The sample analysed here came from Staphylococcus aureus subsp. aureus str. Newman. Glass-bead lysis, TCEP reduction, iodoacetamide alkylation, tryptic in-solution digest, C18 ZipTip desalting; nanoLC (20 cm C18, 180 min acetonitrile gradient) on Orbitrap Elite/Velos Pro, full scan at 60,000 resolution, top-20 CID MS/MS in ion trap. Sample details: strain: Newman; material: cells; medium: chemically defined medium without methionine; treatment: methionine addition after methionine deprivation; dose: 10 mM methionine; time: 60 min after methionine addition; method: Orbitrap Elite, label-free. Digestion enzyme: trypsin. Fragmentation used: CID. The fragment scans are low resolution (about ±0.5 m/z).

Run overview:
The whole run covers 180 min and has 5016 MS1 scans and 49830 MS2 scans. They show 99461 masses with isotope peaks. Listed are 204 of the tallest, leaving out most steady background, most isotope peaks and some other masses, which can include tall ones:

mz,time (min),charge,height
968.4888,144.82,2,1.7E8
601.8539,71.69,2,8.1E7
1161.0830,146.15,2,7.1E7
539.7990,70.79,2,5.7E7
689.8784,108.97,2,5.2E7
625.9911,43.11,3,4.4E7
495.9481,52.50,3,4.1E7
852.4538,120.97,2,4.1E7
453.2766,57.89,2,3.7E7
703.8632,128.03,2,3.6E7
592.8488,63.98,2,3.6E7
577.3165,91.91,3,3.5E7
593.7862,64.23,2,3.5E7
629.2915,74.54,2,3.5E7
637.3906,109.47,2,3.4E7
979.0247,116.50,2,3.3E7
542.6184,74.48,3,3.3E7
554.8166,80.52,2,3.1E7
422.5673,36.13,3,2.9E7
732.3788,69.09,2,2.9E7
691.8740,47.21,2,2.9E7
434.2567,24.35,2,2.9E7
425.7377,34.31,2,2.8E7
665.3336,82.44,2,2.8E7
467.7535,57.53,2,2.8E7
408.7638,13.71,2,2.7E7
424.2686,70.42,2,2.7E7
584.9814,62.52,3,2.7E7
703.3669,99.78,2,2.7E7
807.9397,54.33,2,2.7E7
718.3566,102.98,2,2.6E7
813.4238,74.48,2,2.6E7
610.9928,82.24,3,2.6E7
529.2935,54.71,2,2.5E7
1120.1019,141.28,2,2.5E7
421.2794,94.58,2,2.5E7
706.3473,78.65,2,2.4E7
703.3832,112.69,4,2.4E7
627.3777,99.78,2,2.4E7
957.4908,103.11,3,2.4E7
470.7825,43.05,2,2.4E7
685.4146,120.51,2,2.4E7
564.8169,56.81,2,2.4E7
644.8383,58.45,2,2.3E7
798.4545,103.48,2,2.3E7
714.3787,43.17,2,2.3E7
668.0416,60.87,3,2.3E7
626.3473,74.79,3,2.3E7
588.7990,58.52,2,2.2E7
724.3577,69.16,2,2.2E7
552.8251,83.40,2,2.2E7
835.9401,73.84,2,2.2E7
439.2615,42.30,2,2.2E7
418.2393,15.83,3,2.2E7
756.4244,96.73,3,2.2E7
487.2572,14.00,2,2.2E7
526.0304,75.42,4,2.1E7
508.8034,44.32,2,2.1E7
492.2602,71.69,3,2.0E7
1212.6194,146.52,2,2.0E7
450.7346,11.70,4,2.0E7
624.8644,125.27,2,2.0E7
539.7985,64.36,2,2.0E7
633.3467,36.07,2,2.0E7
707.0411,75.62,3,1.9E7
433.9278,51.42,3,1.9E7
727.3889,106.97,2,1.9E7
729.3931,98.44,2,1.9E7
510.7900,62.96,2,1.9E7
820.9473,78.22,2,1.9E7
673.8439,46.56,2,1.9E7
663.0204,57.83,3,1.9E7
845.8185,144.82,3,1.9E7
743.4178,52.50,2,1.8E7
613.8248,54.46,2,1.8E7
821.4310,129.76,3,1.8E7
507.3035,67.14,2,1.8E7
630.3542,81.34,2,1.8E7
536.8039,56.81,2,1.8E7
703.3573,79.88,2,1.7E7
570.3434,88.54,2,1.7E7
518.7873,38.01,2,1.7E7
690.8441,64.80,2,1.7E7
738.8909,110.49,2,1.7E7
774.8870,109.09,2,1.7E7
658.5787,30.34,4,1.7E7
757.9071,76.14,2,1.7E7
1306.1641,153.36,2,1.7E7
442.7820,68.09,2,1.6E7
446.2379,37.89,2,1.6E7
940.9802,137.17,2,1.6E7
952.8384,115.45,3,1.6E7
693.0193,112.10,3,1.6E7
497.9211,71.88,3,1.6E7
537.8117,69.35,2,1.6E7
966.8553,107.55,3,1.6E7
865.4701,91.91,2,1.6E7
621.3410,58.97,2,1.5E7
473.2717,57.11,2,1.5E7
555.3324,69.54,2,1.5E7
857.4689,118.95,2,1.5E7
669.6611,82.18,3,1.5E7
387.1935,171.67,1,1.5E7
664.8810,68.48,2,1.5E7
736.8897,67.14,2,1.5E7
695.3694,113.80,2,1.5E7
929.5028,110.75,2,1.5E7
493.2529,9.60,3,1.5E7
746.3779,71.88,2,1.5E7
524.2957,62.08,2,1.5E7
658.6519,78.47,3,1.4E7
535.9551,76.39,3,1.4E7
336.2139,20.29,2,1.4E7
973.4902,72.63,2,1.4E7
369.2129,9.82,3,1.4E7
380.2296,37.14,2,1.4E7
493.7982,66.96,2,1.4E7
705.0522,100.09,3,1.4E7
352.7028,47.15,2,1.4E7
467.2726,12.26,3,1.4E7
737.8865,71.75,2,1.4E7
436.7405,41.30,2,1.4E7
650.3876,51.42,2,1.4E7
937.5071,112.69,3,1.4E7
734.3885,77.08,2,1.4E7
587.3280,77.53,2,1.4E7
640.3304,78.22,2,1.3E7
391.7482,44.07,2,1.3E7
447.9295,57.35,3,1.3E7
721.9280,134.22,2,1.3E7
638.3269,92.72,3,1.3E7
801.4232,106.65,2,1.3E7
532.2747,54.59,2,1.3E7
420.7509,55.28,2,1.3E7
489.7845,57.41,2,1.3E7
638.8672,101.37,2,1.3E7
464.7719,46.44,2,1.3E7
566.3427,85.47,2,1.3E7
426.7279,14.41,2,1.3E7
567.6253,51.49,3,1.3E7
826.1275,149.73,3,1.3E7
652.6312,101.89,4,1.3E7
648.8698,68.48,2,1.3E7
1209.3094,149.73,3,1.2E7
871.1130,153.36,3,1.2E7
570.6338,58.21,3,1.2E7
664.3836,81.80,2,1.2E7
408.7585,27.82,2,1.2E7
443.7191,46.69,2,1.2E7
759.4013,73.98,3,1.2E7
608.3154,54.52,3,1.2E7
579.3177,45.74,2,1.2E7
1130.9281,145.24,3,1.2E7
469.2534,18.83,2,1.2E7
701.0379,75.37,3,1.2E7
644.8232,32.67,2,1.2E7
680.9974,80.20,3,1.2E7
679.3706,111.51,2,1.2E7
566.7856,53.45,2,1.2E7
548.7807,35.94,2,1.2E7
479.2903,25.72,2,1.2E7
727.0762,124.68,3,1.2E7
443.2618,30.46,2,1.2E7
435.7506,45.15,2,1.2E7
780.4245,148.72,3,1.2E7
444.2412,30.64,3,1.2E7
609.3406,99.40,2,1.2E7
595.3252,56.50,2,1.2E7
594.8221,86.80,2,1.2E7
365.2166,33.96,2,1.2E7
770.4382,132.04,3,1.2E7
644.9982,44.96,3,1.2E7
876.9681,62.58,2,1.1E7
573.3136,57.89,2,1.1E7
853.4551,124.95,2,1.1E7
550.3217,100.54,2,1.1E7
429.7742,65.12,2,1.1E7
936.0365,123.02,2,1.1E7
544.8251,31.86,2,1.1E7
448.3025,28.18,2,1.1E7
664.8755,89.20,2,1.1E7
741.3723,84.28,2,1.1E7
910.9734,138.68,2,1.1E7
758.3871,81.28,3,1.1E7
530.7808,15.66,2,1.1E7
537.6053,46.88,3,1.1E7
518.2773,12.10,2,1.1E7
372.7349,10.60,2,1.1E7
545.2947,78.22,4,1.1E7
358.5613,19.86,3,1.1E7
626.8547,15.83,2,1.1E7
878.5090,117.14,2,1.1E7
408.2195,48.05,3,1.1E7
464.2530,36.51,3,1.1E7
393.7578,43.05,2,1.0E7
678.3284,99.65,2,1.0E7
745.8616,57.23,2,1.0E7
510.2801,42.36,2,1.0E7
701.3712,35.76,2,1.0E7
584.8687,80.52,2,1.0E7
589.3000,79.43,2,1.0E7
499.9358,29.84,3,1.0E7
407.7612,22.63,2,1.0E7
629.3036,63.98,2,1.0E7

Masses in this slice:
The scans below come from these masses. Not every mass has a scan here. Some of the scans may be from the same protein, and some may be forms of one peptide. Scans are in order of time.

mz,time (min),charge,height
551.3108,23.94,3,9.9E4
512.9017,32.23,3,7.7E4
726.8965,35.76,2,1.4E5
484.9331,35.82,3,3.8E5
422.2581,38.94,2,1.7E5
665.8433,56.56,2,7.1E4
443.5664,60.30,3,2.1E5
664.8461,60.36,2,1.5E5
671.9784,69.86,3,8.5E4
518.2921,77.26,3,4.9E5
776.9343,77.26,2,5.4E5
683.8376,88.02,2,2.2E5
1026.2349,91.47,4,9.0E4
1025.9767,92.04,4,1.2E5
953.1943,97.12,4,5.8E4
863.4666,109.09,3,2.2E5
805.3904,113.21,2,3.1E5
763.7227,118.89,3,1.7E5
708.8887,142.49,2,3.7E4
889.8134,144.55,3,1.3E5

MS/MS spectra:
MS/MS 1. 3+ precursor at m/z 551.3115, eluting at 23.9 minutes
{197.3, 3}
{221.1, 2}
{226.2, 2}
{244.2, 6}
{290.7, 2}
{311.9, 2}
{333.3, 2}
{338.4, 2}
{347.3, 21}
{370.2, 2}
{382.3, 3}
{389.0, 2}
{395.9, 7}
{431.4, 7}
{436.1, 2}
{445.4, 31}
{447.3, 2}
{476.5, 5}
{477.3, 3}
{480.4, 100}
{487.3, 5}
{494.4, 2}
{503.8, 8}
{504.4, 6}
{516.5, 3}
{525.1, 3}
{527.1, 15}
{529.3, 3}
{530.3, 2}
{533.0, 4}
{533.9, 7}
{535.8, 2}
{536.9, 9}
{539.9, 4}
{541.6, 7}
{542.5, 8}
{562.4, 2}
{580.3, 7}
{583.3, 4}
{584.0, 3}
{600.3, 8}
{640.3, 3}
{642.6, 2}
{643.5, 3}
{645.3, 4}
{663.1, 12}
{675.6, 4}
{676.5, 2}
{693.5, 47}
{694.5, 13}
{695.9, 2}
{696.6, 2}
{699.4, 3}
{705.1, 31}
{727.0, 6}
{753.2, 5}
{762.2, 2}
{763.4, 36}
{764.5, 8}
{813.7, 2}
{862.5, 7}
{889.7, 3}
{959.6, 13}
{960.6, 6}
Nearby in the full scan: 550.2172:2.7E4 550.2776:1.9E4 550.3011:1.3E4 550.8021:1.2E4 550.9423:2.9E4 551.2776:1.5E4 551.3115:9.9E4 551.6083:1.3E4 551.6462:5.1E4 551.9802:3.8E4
Sequence: AKKHDIPVYINEPK [near certain]
Source protein: Phosphoribosylglycinamide formyltransferase (purN, A0A0H3KC25)
Identified fragments: 487.3 (y4), 600.3 (y5), 763.4 (y6), 862.5 (y7), 959.6 (y8), 480.4 (y8 2+), 536.9 (y9 2+), 663.1 (y11 2+), 727.0 (y12 2+), 580.3 (b5), 693.5 (b6), 347.3 (b6 2+), 889.7 (b8), 445.4 (b8 2+), 527.1 (b9 2+), 640.3 (b11 2+), 705.1 (b12 2+), 226.2 (y2-H2O), 447.3 (b4-H2O), 562.4 (b5-H2O), 694.5 (b6 13C), 764.5 (y6 13C), 960.6 (y8 13C)

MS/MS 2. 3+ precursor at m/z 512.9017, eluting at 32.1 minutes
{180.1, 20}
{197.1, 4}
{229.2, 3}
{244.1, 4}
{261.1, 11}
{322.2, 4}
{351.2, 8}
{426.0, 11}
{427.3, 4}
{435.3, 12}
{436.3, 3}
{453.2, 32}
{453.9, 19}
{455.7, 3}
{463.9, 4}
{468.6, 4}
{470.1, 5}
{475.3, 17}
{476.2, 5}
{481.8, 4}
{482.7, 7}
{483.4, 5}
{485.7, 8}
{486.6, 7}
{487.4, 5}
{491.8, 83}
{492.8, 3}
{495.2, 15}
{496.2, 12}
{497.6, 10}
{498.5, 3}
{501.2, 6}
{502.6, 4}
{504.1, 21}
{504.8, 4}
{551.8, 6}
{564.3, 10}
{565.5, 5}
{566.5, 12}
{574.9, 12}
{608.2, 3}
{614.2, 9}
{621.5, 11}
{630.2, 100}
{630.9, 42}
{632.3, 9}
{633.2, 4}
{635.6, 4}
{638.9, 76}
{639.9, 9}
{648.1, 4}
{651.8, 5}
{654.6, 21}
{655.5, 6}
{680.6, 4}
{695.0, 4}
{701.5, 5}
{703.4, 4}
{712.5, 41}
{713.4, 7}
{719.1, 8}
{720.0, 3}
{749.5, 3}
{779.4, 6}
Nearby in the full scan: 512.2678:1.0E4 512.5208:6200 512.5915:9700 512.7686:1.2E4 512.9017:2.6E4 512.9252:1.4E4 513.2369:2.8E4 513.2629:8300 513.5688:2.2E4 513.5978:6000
Sequence: LM[Oxidation]QQDGFHEPYR [near certain]
Source protein: Homoserine kinase (thrB, A6QGN2)
Identified fragments: 435.3 (y3), 564.3 (y4), 701.5 (y5), 453.2 (y7 2+), 574.9 (y9 2+), 638.9 (y10 2+), 712.5 (y11 2+), 475.3 (y11 3+), 261.1 (b2), 632.3 (b5), 551.8 (b9 2+), 614.2 (b5-H2O), 436.3 (y3 13C), 633.2 (b5 13C)

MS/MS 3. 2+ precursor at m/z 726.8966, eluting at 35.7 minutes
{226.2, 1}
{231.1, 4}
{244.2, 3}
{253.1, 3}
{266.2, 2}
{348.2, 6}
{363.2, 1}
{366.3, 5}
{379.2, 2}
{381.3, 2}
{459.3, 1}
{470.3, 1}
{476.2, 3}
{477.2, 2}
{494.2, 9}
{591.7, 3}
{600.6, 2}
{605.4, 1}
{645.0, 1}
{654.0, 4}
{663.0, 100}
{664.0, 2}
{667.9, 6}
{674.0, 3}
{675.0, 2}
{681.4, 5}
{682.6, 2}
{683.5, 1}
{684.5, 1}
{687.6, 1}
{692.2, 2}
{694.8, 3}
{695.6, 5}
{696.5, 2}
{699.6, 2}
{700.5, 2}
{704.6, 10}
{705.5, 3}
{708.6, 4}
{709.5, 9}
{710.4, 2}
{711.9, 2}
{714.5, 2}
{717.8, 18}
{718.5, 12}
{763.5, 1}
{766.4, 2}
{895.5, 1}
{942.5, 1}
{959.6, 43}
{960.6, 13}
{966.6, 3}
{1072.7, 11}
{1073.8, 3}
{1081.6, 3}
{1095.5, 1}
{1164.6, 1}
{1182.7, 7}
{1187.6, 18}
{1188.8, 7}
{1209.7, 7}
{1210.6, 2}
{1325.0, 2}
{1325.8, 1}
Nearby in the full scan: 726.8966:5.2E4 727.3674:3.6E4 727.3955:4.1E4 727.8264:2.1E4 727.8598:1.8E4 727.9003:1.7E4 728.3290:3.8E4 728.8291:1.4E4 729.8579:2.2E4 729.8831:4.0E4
Against scan 1, the neutral mass is about 199.13 Da lighter. Recurring here: that scan's y8 and y11 2+. Shifted by that mass: that scan's b5 to 381.3 (b3 here), b6 to 494.2 (b4 here).
Sequence: KHDIPVYINEPK [near certain]
Source protein: Phosphoribosylglycinamide formyltransferase (purN, A0A0H3KC25)
Identified fragments: 244.2 (y2), 959.6 (y8), 1072.7 (y9), 1187.6 (y10), 663.0 (y11 2+), 266.2 (b2), 381.3 (b3), 494.2 (b4), 966.6 (b8), 1209.7 (b10), 476.2 (b4-H2O), 717.8 (precursor-H2O 2+), 960.6 (y8 13C), 1073.8 (y9 13C), 1188.8 (y10 13C), 1210.6 (b10 13C)

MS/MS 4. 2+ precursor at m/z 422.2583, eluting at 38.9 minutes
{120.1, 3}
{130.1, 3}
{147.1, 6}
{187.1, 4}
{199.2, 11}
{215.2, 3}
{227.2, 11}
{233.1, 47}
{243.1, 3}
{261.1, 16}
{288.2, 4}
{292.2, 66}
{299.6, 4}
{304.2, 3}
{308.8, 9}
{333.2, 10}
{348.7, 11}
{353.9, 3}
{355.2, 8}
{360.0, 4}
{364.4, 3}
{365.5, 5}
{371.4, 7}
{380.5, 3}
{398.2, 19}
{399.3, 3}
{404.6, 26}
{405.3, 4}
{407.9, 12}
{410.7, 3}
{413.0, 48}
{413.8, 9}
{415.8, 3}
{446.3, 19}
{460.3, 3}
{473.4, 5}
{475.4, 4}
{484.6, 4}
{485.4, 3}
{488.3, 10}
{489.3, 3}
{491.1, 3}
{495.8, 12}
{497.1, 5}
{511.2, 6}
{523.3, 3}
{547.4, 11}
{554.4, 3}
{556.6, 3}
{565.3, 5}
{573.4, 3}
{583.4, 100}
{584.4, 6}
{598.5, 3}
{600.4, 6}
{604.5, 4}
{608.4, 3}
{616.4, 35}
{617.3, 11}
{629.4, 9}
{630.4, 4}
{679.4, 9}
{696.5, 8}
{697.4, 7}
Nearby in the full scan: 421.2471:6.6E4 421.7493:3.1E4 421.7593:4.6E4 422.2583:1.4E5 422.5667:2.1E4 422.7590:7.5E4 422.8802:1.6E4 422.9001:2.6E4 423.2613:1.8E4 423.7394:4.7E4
Sequence: FLHLSVK [near certain]
Source protein: Homoserine kinase (thrB, A6QGN2)
Identified fragments: 147.1 (y1), 333.2 (y3), 446.3 (y4), 583.4 (y5), 292.2 (y5 2+), 696.5 (y6), 348.7 (y6 2+), 261.1 (b2), 398.2 (b3), 130.1 (y1-NH3), 565.3 (y5-H2O), 243.1 (b2-H2O), 233.1 (a2), 679.4 (b6-H2O or y6-NH3), 413.0 (precursor-H2O 2+), 399.3 (b3 13C), 584.4 (y5 13C)

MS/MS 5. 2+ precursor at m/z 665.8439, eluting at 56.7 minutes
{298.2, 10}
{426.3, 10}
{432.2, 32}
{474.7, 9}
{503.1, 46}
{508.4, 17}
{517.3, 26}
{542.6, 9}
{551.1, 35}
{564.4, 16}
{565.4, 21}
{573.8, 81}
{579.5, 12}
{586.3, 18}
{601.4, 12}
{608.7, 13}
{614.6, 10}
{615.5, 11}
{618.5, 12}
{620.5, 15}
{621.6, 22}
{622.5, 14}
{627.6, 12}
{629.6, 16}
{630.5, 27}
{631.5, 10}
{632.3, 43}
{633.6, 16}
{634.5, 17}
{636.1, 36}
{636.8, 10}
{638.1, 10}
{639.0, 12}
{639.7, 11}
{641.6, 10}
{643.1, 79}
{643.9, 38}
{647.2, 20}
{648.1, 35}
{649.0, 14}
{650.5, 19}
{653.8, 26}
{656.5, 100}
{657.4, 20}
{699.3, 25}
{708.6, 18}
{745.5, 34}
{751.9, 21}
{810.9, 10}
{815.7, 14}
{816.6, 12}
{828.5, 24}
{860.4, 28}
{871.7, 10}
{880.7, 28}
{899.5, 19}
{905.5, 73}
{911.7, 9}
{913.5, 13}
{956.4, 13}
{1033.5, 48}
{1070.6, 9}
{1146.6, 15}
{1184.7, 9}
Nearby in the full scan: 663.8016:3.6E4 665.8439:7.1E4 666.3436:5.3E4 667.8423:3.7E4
Sequence: ALLQC[Carbamidomethyl]IEAGNNK [near certain]
Source protein: HTH-type transcriptional regulator SAV2578 (SAV2578, Q99R60)
Identified fragments: 432.2 (y4), 503.1 (y5), 632.3 (y6), 745.5 (y7), 905.5 (y8), 1033.5 (y9), 517.3 (y9 2+), 1146.6 (y10), 573.8 (y10 2+), 630.5 (y11 2+), 298.2 (b3), 426.3 (b4), 586.3 (b5), 699.3 (b6), 828.5 (b7), 899.5 (b8), 956.4 (b9), 1070.6 (b10), 1184.7 (b11), 656.5 (precursor-H2O 2+)

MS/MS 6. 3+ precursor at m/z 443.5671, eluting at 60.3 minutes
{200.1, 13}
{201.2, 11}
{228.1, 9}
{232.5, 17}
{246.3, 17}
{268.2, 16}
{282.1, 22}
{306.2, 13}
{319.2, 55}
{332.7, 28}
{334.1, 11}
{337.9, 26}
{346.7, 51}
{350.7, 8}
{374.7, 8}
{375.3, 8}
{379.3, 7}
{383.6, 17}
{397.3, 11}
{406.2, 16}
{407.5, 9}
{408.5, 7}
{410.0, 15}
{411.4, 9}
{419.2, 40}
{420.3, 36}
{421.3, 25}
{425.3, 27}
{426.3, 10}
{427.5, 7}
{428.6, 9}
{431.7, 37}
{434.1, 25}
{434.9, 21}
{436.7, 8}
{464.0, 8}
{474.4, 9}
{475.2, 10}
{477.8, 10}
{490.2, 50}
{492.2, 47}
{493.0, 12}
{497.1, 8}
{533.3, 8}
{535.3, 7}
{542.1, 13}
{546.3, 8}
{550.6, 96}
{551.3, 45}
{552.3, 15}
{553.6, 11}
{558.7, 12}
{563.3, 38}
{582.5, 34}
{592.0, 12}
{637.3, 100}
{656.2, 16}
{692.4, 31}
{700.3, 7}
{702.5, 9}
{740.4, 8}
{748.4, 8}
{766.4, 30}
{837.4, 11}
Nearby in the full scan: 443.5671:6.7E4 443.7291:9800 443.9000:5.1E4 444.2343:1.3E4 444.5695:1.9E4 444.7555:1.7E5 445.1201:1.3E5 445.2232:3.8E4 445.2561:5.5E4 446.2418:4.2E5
Sequence: QHLIAEFDEVK [near certain]
Source protein: Homoserine kinase (thrB, A6QGN2)
Identified fragments: 375.3 (y3), 490.2 (y4), 637.3 (y5), 319.2 (y5 2+), 766.4 (y6), 837.4 (y7), 419.2 (y7 2+), 379.3 (b3), 492.2 (b4), 563.3 (b5), 282.1 (b5 2+), 692.4 (b6), 346.7 (b6 2+), 477.8 (b8 2+), 228.1 (y2-H2O), 748.4 (y6-H2O), 475.2 (b4-NH3), 533.3 (b9-H2O 2+), 592.0 (b10 2+ or y10-H2O 2+), 493.0 (b4 13C)

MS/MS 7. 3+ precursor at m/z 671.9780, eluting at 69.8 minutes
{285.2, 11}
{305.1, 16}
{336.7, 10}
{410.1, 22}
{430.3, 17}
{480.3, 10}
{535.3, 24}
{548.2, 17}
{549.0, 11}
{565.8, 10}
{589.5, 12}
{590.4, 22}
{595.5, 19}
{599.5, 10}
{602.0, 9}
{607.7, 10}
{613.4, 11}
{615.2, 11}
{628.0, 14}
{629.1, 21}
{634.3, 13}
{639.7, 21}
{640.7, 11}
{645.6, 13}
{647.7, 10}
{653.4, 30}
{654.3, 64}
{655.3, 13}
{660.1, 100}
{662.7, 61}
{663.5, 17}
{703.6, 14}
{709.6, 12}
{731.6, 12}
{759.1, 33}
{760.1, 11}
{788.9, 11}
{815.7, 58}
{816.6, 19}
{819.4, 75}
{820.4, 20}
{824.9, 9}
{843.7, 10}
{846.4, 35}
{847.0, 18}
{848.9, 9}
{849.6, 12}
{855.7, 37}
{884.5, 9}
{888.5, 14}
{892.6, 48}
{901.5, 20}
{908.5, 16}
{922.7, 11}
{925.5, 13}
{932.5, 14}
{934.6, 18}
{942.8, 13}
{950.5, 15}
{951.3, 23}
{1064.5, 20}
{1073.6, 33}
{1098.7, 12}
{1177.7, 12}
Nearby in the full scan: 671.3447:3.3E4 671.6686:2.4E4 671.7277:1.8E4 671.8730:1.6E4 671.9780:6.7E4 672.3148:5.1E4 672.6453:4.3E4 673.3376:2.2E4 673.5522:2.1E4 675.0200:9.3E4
Sequence: ETSGTKWEYIFHDDASK [near certain]
Source protein: Homoserine kinase (thrB, A6QGN2)
Identified fragments: 305.1 (y3), 535.3 (y5), 336.7 (y6 2+), 819.4 (y7), 932.5 (y8), 548.2 (y9 2+), 848.9 (y14 2+), 892.6 (y15 2+), 595.5 (y15 3+), 855.7 (b14 2+), 654.3 (y6-H2O), 846.4 (b14-H2O 2+), 655.3 (y6-H2O 13C)

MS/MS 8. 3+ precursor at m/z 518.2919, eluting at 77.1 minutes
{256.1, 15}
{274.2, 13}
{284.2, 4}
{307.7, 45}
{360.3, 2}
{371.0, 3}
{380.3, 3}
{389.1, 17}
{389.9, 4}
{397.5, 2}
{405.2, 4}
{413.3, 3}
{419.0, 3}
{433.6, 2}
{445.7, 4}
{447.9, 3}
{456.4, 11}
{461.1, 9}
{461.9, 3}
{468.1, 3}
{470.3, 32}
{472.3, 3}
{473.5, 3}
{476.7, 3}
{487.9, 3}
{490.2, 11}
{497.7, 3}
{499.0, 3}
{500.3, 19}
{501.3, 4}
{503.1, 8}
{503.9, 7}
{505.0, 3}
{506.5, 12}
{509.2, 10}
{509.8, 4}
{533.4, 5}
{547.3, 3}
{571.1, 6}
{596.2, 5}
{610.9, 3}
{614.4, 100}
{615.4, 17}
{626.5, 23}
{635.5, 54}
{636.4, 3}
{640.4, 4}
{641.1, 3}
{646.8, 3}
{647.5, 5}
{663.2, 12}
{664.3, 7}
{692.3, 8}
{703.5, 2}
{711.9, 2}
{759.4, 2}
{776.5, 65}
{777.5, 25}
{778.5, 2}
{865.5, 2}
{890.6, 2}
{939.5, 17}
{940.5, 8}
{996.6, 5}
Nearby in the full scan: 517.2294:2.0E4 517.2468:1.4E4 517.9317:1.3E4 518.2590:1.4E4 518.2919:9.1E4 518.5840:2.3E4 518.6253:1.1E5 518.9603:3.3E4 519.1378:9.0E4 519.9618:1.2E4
Sequence: KLEYELYPSVIAK [near certain]
Source protein: Phosphoribosylglycinamide formyltransferase (purN, A0A0H3KC25)
Identified fragments: 614.4 (y6), 307.7 (y6 2+), 890.6 (y8), 663.2 (b5), 776.5 (b6), 939.5 (b7), 470.3 (b7 2+), 413.3 (y4-NH3), 500.3 (y5-NH3), 389.1 (b6 2+ or y7 2+), 615.4 (y6 13C), 940.5 (b7 13C)

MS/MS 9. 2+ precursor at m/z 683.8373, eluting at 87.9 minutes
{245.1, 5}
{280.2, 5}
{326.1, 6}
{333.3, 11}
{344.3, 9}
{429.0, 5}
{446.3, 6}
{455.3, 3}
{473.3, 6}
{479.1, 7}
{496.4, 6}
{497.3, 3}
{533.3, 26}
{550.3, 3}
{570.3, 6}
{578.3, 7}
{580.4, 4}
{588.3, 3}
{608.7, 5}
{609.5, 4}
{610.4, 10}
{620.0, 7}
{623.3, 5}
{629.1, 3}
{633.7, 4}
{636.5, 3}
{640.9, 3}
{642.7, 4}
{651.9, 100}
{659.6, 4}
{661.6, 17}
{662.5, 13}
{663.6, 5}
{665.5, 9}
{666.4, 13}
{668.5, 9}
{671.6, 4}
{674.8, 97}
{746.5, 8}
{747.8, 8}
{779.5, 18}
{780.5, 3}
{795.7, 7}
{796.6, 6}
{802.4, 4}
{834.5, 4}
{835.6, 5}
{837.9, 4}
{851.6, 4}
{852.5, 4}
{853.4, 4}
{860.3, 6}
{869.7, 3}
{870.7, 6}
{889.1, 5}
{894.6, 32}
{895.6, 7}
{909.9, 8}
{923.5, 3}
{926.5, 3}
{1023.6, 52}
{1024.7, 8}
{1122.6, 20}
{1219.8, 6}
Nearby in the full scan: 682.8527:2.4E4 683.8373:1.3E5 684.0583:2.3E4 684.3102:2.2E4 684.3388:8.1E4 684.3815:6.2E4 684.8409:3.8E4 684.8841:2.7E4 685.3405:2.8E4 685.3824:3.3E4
Sequence: unassigned

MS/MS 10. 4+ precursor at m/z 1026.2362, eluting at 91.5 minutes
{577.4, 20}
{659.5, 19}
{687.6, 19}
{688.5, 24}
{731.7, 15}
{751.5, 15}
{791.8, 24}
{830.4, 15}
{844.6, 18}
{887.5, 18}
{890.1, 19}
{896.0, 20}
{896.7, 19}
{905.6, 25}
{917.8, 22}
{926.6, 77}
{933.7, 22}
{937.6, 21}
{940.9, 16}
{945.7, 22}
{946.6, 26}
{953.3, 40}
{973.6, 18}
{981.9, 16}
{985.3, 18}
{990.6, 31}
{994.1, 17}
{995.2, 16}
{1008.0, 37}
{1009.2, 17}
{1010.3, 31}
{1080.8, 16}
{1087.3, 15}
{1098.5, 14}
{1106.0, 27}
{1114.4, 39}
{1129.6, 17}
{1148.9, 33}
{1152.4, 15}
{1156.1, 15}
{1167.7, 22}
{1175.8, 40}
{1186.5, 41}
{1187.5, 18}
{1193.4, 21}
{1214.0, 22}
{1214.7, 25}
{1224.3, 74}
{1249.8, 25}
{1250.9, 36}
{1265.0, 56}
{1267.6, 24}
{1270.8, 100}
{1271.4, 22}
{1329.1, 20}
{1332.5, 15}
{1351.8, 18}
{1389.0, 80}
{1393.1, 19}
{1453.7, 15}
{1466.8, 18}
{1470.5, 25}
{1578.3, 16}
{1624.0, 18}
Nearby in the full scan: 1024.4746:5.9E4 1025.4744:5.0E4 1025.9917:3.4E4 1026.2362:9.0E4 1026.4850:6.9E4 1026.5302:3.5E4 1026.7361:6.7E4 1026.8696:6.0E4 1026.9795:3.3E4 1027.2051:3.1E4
Sequence: YKGIDAIGQAYHSGDTITGSTVHYVDSGM[Oxidation]DTGEIIEQR via the M+1 peak [very likely]
Source protein: Phosphoribosylglycinamide formyltransferase (purN, A0A0H3KC25)
Identified fragments: 844.6 (y7), 945.7 (y8), 1351.8 (y12), 1466.8 (y13), 933.7 (y16 2+), 1156.1 (y21 2+), 1578.3 (y29 2+), 1114.4 (y31 3+), 1175.8 (y33 3+), 1270.8 (y36 3+), 577.4 (b5), 659.5 (b12 2+), 896.0 (b17 2+), 917.8 (b26 3+), 1148.9 (b33 3+), 1186.5 (b34 3+), 1224.3 (b35 3+), 731.7 (b14 2+ or y20-H2O 3+), 946.6 (b9 or b18 2+), 1106.0 (y20 2+ or b32 3+), 1265.0 (y11 or y36-H2O 3+)

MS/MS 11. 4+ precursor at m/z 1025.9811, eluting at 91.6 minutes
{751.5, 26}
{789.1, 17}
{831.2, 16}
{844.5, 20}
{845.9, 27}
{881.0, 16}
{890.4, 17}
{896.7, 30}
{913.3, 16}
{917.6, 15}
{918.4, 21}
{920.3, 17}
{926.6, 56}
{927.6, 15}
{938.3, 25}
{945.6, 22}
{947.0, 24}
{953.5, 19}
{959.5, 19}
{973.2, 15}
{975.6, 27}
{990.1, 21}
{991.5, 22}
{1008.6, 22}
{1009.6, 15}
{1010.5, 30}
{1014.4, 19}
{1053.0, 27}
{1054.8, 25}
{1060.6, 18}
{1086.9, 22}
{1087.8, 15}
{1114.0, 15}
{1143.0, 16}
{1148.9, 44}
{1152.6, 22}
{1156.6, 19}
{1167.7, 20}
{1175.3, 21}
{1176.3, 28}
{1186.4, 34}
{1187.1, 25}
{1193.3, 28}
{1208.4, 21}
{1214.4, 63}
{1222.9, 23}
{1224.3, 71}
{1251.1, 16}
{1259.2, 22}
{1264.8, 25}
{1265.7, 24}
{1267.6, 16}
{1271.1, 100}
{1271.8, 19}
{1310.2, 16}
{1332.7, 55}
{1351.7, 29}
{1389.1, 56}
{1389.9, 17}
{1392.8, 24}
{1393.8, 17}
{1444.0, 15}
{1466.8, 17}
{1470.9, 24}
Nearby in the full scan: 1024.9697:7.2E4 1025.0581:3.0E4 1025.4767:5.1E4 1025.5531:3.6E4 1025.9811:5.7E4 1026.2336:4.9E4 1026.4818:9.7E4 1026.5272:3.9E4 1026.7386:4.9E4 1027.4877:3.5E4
Sequence: YKGIDAIGQAYHSGDTITGSTVHYVDSGM[Oxidation]DTGEIIEQR [very likely]
Source protein: Phosphoribosylglycinamide formyltransferase (purN, A0A0H3KC25)
Identified fragments: 844.5 (y7), 945.6 (y8), 1060.6 (y9), 1264.8 (y11), 1351.7 (y12), 1466.8 (y13), 1392.8 (y26 2+), 1214.4 (y34 3+), 789.1 (b15 2+), 1148.9 (b33 3+), 1186.4 (b34 3+), 1224.3 (b35 3+), 1265.7 (y11 13C)

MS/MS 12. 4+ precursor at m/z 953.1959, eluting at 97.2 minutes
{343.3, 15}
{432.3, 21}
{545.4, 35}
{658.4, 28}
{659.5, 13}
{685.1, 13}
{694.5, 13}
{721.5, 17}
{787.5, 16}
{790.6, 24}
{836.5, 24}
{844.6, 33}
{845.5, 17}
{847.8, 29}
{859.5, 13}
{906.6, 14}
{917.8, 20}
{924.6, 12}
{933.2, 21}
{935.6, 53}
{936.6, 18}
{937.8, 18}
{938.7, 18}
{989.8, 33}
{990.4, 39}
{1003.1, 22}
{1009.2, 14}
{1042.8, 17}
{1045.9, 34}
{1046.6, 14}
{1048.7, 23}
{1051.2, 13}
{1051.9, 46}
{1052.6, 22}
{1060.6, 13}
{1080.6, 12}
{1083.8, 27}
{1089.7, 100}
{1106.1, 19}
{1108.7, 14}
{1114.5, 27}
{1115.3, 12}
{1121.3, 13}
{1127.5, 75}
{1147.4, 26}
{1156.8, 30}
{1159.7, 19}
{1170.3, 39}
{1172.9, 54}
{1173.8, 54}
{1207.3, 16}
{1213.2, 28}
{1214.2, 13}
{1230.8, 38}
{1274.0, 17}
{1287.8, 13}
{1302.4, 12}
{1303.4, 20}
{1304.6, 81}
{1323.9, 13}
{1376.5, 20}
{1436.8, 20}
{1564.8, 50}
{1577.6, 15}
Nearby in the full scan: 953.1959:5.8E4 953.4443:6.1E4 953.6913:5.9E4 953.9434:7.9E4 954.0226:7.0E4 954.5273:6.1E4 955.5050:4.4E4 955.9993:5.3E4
Sequence: GIDAIGQAYHSGDTITGSTVHYVDSGM[Oxidation]DTGEIIEQR [very likely]
Source protein: Phosphoribosylglycinamide formyltransferase (purN, A0A0H3KC25)
Identified fragments: 432.3 (y3), 545.4 (y4), 658.4 (y5), 787.5 (y6), 844.6 (y7), 1060.6 (y9), 1052.6 (y29 3+), 1172.9 (b23 2+), 1274.0 (b25 2+), 1302.4 (b26 2+), 989.8 (b29 3+), 659.5 (y5 13C), 845.5 (y7 13C)

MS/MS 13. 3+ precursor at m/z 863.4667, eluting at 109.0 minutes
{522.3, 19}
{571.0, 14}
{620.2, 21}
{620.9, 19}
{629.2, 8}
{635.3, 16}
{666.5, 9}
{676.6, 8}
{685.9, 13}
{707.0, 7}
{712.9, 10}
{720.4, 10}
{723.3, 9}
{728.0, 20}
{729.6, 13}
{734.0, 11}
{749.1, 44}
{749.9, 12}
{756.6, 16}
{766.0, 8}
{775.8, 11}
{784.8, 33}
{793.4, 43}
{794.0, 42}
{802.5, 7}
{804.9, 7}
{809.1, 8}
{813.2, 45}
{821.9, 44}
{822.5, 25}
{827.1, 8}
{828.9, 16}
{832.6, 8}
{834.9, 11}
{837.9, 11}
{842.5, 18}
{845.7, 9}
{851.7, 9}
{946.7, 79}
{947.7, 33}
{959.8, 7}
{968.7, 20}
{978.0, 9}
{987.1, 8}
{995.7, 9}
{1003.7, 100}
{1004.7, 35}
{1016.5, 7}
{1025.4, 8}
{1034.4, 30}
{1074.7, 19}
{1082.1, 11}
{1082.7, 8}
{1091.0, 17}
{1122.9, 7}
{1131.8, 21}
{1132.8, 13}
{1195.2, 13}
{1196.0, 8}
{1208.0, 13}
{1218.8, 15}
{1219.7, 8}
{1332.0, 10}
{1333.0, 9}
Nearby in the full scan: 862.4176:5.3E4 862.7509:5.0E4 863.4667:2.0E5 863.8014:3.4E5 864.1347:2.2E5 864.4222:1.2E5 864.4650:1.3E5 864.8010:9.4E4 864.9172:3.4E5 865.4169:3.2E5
Sequence: TIASQHNAYATVISGAGPTILIFSR [very likely]
Source protein: Homoserine kinase (thrB, A6QGN2)
Identified fragments: 522.3 (y4), 635.3 (y5), 946.7 (y8), 1003.7 (y9), 1074.7 (y10), 1131.8 (y11), 1218.8 (y12), 1332.0 (y13), 666.5 (y13 2+), 629.2 (b12 2+), 685.9 (b13 2+), 729.6 (b14 2+), 793.4 (b16 2+), 821.9 (b17 2+), 1034.4 (b21 2+), 1091.0 (b22 2+), 1208.0 (b24 2+), 832.6 (y7-NH3), 707.0 (y14-H2O 2+), 749.1 (b15-H2O 2+), 784.8 (b16-H2O 2+), 813.2 (b17-H2O 2+), 968.7 (b20-H2O 2+ or b9-H2O), 947.7 (y8 13C), 1004.7 (y9 13C), 1132.8 (y11 13C), 1219.7 (y12 13C), 1333.0 (y13 13C)

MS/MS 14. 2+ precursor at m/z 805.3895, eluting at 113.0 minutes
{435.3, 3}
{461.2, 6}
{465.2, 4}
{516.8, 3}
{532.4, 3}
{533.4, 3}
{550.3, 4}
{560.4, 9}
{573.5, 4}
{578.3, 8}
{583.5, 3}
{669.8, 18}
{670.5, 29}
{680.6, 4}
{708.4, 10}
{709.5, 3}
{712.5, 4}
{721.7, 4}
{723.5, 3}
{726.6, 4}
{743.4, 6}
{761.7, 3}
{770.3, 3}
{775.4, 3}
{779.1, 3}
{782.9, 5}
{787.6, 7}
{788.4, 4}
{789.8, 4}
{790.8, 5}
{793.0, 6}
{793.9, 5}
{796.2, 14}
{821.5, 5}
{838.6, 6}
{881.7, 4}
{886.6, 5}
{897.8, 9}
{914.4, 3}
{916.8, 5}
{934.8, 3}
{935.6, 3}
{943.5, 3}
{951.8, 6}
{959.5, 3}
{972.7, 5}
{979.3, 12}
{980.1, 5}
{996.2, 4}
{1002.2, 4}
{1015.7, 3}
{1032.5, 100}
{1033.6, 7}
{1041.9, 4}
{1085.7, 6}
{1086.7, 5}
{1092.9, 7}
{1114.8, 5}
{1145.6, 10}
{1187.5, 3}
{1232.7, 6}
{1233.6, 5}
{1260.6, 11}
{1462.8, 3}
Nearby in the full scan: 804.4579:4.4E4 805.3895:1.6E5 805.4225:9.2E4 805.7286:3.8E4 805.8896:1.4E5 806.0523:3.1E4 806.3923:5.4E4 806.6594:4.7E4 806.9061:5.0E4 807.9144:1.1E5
Sequence: YSVDLPNLC[Carbamidomethyl]IEMR [near certain]
Source protein: Homoserine kinase (thrB, A6QGN2)
Identified fragments: 435.3 (y3), 708.4 (y5), 821.5 (y6), 935.6 (y7), 1032.5 (y8), 516.8 (y8 2+), 1145.6 (y9), 573.5 (y9 2+), 1260.6 (y10), 465.2 (b4), 578.3 (b5), 560.4 (b5-H2O), 550.3 (a5), 796.2 (precursor-H2O 2+), 709.5 (y5 13C), 1033.6 (y8 13C)

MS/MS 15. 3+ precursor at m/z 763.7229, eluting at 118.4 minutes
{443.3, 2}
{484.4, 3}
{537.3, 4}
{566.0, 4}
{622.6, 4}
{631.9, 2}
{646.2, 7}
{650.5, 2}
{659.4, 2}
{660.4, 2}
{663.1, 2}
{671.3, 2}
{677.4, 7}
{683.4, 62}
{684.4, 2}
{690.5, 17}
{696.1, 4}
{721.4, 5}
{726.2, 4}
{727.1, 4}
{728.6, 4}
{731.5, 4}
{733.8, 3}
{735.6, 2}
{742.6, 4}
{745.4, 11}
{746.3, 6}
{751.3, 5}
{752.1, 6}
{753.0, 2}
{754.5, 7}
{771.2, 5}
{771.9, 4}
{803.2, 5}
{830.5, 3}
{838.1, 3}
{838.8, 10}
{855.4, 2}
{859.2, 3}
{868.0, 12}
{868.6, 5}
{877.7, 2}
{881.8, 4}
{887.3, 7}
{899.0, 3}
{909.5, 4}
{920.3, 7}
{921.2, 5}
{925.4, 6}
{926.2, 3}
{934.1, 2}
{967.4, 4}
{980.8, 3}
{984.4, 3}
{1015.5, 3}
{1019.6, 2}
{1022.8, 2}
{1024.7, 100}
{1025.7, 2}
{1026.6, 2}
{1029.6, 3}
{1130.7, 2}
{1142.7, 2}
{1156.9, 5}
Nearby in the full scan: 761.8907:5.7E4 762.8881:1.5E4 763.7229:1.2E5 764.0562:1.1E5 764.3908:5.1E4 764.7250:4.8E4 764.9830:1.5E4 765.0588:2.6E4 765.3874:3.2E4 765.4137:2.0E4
Sequence: QLPTDETNFIYHVAQQVASK [near certain]
Source protein: Homoserine kinase (thrB, A6QGN2)
Identified fragments: 660.4 (y6), 731.5 (y7), 830.5 (y8), 1130.7 (y10), 868.0 (y15 2+), 1024.7 (y18 2+), 683.4 (y18 3+)

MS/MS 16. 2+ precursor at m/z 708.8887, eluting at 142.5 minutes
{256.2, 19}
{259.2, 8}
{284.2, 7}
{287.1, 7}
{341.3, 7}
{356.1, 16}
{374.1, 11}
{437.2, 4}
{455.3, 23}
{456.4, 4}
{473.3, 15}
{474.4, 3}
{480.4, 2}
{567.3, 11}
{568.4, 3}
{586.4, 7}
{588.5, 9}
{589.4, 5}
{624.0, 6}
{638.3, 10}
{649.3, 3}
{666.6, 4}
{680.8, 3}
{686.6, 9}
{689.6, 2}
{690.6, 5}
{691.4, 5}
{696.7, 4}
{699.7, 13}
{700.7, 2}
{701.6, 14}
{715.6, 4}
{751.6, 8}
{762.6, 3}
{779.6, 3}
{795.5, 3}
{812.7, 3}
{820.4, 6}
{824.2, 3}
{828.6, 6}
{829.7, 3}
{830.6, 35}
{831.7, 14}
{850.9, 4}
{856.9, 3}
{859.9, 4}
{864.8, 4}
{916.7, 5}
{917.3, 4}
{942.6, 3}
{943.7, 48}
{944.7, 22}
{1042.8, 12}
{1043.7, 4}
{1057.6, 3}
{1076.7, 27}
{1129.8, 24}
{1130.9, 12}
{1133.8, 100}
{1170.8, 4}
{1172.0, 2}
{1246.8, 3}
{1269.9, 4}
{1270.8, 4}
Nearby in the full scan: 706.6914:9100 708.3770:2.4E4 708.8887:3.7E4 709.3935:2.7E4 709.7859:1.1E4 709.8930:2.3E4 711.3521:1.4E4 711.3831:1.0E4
Sequence: [Carbamidomethyl]-LIGPDLLASFEGK [very likely]
Source protein: Phosphoribosylglycinamide formyltransferase (purN, A0A0H3KC25)
Identified fragments: 480.4 (y4), 567.3 (y5), 638.3 (y6), 751.6 (y7), 864.8 (y8), 1076.7 (y10), 1133.8 (y11), 1246.8 (y12), 624.0 (y12 2+), 284.2 (b2), 341.3 (b3), 666.6 (b6), 779.6 (b7), 256.2 (a2), 568.4 (y5 13C)

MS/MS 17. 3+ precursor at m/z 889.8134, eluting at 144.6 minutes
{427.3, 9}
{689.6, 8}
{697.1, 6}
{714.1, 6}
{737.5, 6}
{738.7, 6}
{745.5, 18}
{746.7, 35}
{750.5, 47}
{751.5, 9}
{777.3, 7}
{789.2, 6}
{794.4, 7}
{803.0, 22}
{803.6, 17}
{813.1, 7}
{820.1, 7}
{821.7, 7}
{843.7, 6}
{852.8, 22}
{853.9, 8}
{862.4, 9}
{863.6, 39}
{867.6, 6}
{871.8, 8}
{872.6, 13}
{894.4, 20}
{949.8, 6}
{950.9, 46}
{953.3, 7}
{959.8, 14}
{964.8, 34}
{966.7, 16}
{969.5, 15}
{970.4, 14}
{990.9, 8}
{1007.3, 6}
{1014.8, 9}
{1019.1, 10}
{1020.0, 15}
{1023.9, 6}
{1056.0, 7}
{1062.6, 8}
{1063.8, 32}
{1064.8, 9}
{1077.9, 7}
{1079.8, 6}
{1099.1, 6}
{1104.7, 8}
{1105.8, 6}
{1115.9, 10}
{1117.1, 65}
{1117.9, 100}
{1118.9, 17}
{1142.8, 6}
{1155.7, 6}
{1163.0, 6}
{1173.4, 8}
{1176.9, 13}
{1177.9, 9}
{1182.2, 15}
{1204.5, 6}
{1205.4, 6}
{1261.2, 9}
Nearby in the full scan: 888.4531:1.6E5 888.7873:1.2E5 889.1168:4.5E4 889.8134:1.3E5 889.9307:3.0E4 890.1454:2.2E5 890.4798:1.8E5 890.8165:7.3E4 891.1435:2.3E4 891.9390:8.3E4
Sequence: ETSVAHIDIPDVDVIVTIPTYELK [near certain]
Source protein: Homoserine kinase (thrB, A6QGN2)
Identified fragments: 750.5 (y6), 863.6 (y7), 964.8 (y8), 1063.8 (y9), 1176.9 (y10), 427.3 (b8 2+), 966.7 (b9), 697.1 (b13 2+), 746.7 (b14 2+), 852.8 (b16 2+), 959.8 (b18 2+), 894.4 (b17-H2O 2+), 950.9 (b18-H2O 2+), 745.5 (y13 2+ or y20-H2O 3+), 803.0 (b15 2+ or y14 2+), 751.5 (y6 13C), 1064.8 (y9 13C), 1177.9 (y10 13C)

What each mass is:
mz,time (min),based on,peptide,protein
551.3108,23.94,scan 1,AKKHDIPVYINEPK,purN
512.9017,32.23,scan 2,LM[Oxidation]QQDGFHEPYR,thrB
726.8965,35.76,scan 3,KHDIPVYINEPK,purN
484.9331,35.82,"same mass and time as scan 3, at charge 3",KHDIPVYINEPK,purN
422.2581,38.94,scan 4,FLHLSVK,thrB
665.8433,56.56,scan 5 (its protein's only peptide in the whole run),ALLQC[Carbamidomethyl]IEAGNNK,SAV2578 (rests on one peptide)
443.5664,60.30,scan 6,QHLIAEFDEVK,thrB
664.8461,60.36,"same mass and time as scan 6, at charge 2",QHLIAEFDEVK,thrB
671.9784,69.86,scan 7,ETSGTKWEYIFHDDASK,thrB
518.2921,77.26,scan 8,KLEYELYPSVIAK,purN
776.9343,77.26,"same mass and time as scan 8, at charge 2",KLEYELYPSVIAK,purN
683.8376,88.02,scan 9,unknown,-
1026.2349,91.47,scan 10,YKGIDAIGQAYHSGDTITGSTVHYVDSGM[Oxidation]DTGEIIEQR via the M+1 peak,purN
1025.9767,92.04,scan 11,YKGIDAIGQAYHSGDTITGSTVHYVDSGM[Oxidation]DTGEIIEQR,purN
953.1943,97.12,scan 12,GIDAIGQAYHSGDTITGSTVHYVDSGM[Oxidation]DTGEIIEQR,purN
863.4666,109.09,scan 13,TIASQHNAYATVISGAGPTILIFSR,thrB
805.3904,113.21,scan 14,YSVDLPNLC[Carbamidomethyl]IEMR,thrB
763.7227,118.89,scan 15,QLPTDETNFIYHVAQQVASK,thrB
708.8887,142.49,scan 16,[Carbamidomethyl]-LIGPDLLASFEGK,purN
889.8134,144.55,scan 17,ETSVAHIDIPDVDVIVTIPTYELK,thrB

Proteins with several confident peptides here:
- Scans 1, 3, 8, 10, 11, 12 and 16: 6 peptides of Phosphoribosylglycinamide formyltransferase (purN, A0A0H3KC25). These scans cover residues 48-61, 93-105, 117-154 and 173-185 of its 188 residues.
- Scans 2, 4, 6, 7, 13, 14, 15 and 17: 8 peptides of Homoserine kinase (thrB, A6QGN2). These scans cover residues 30-86, 155-178 and 220-267 of its 304 residues.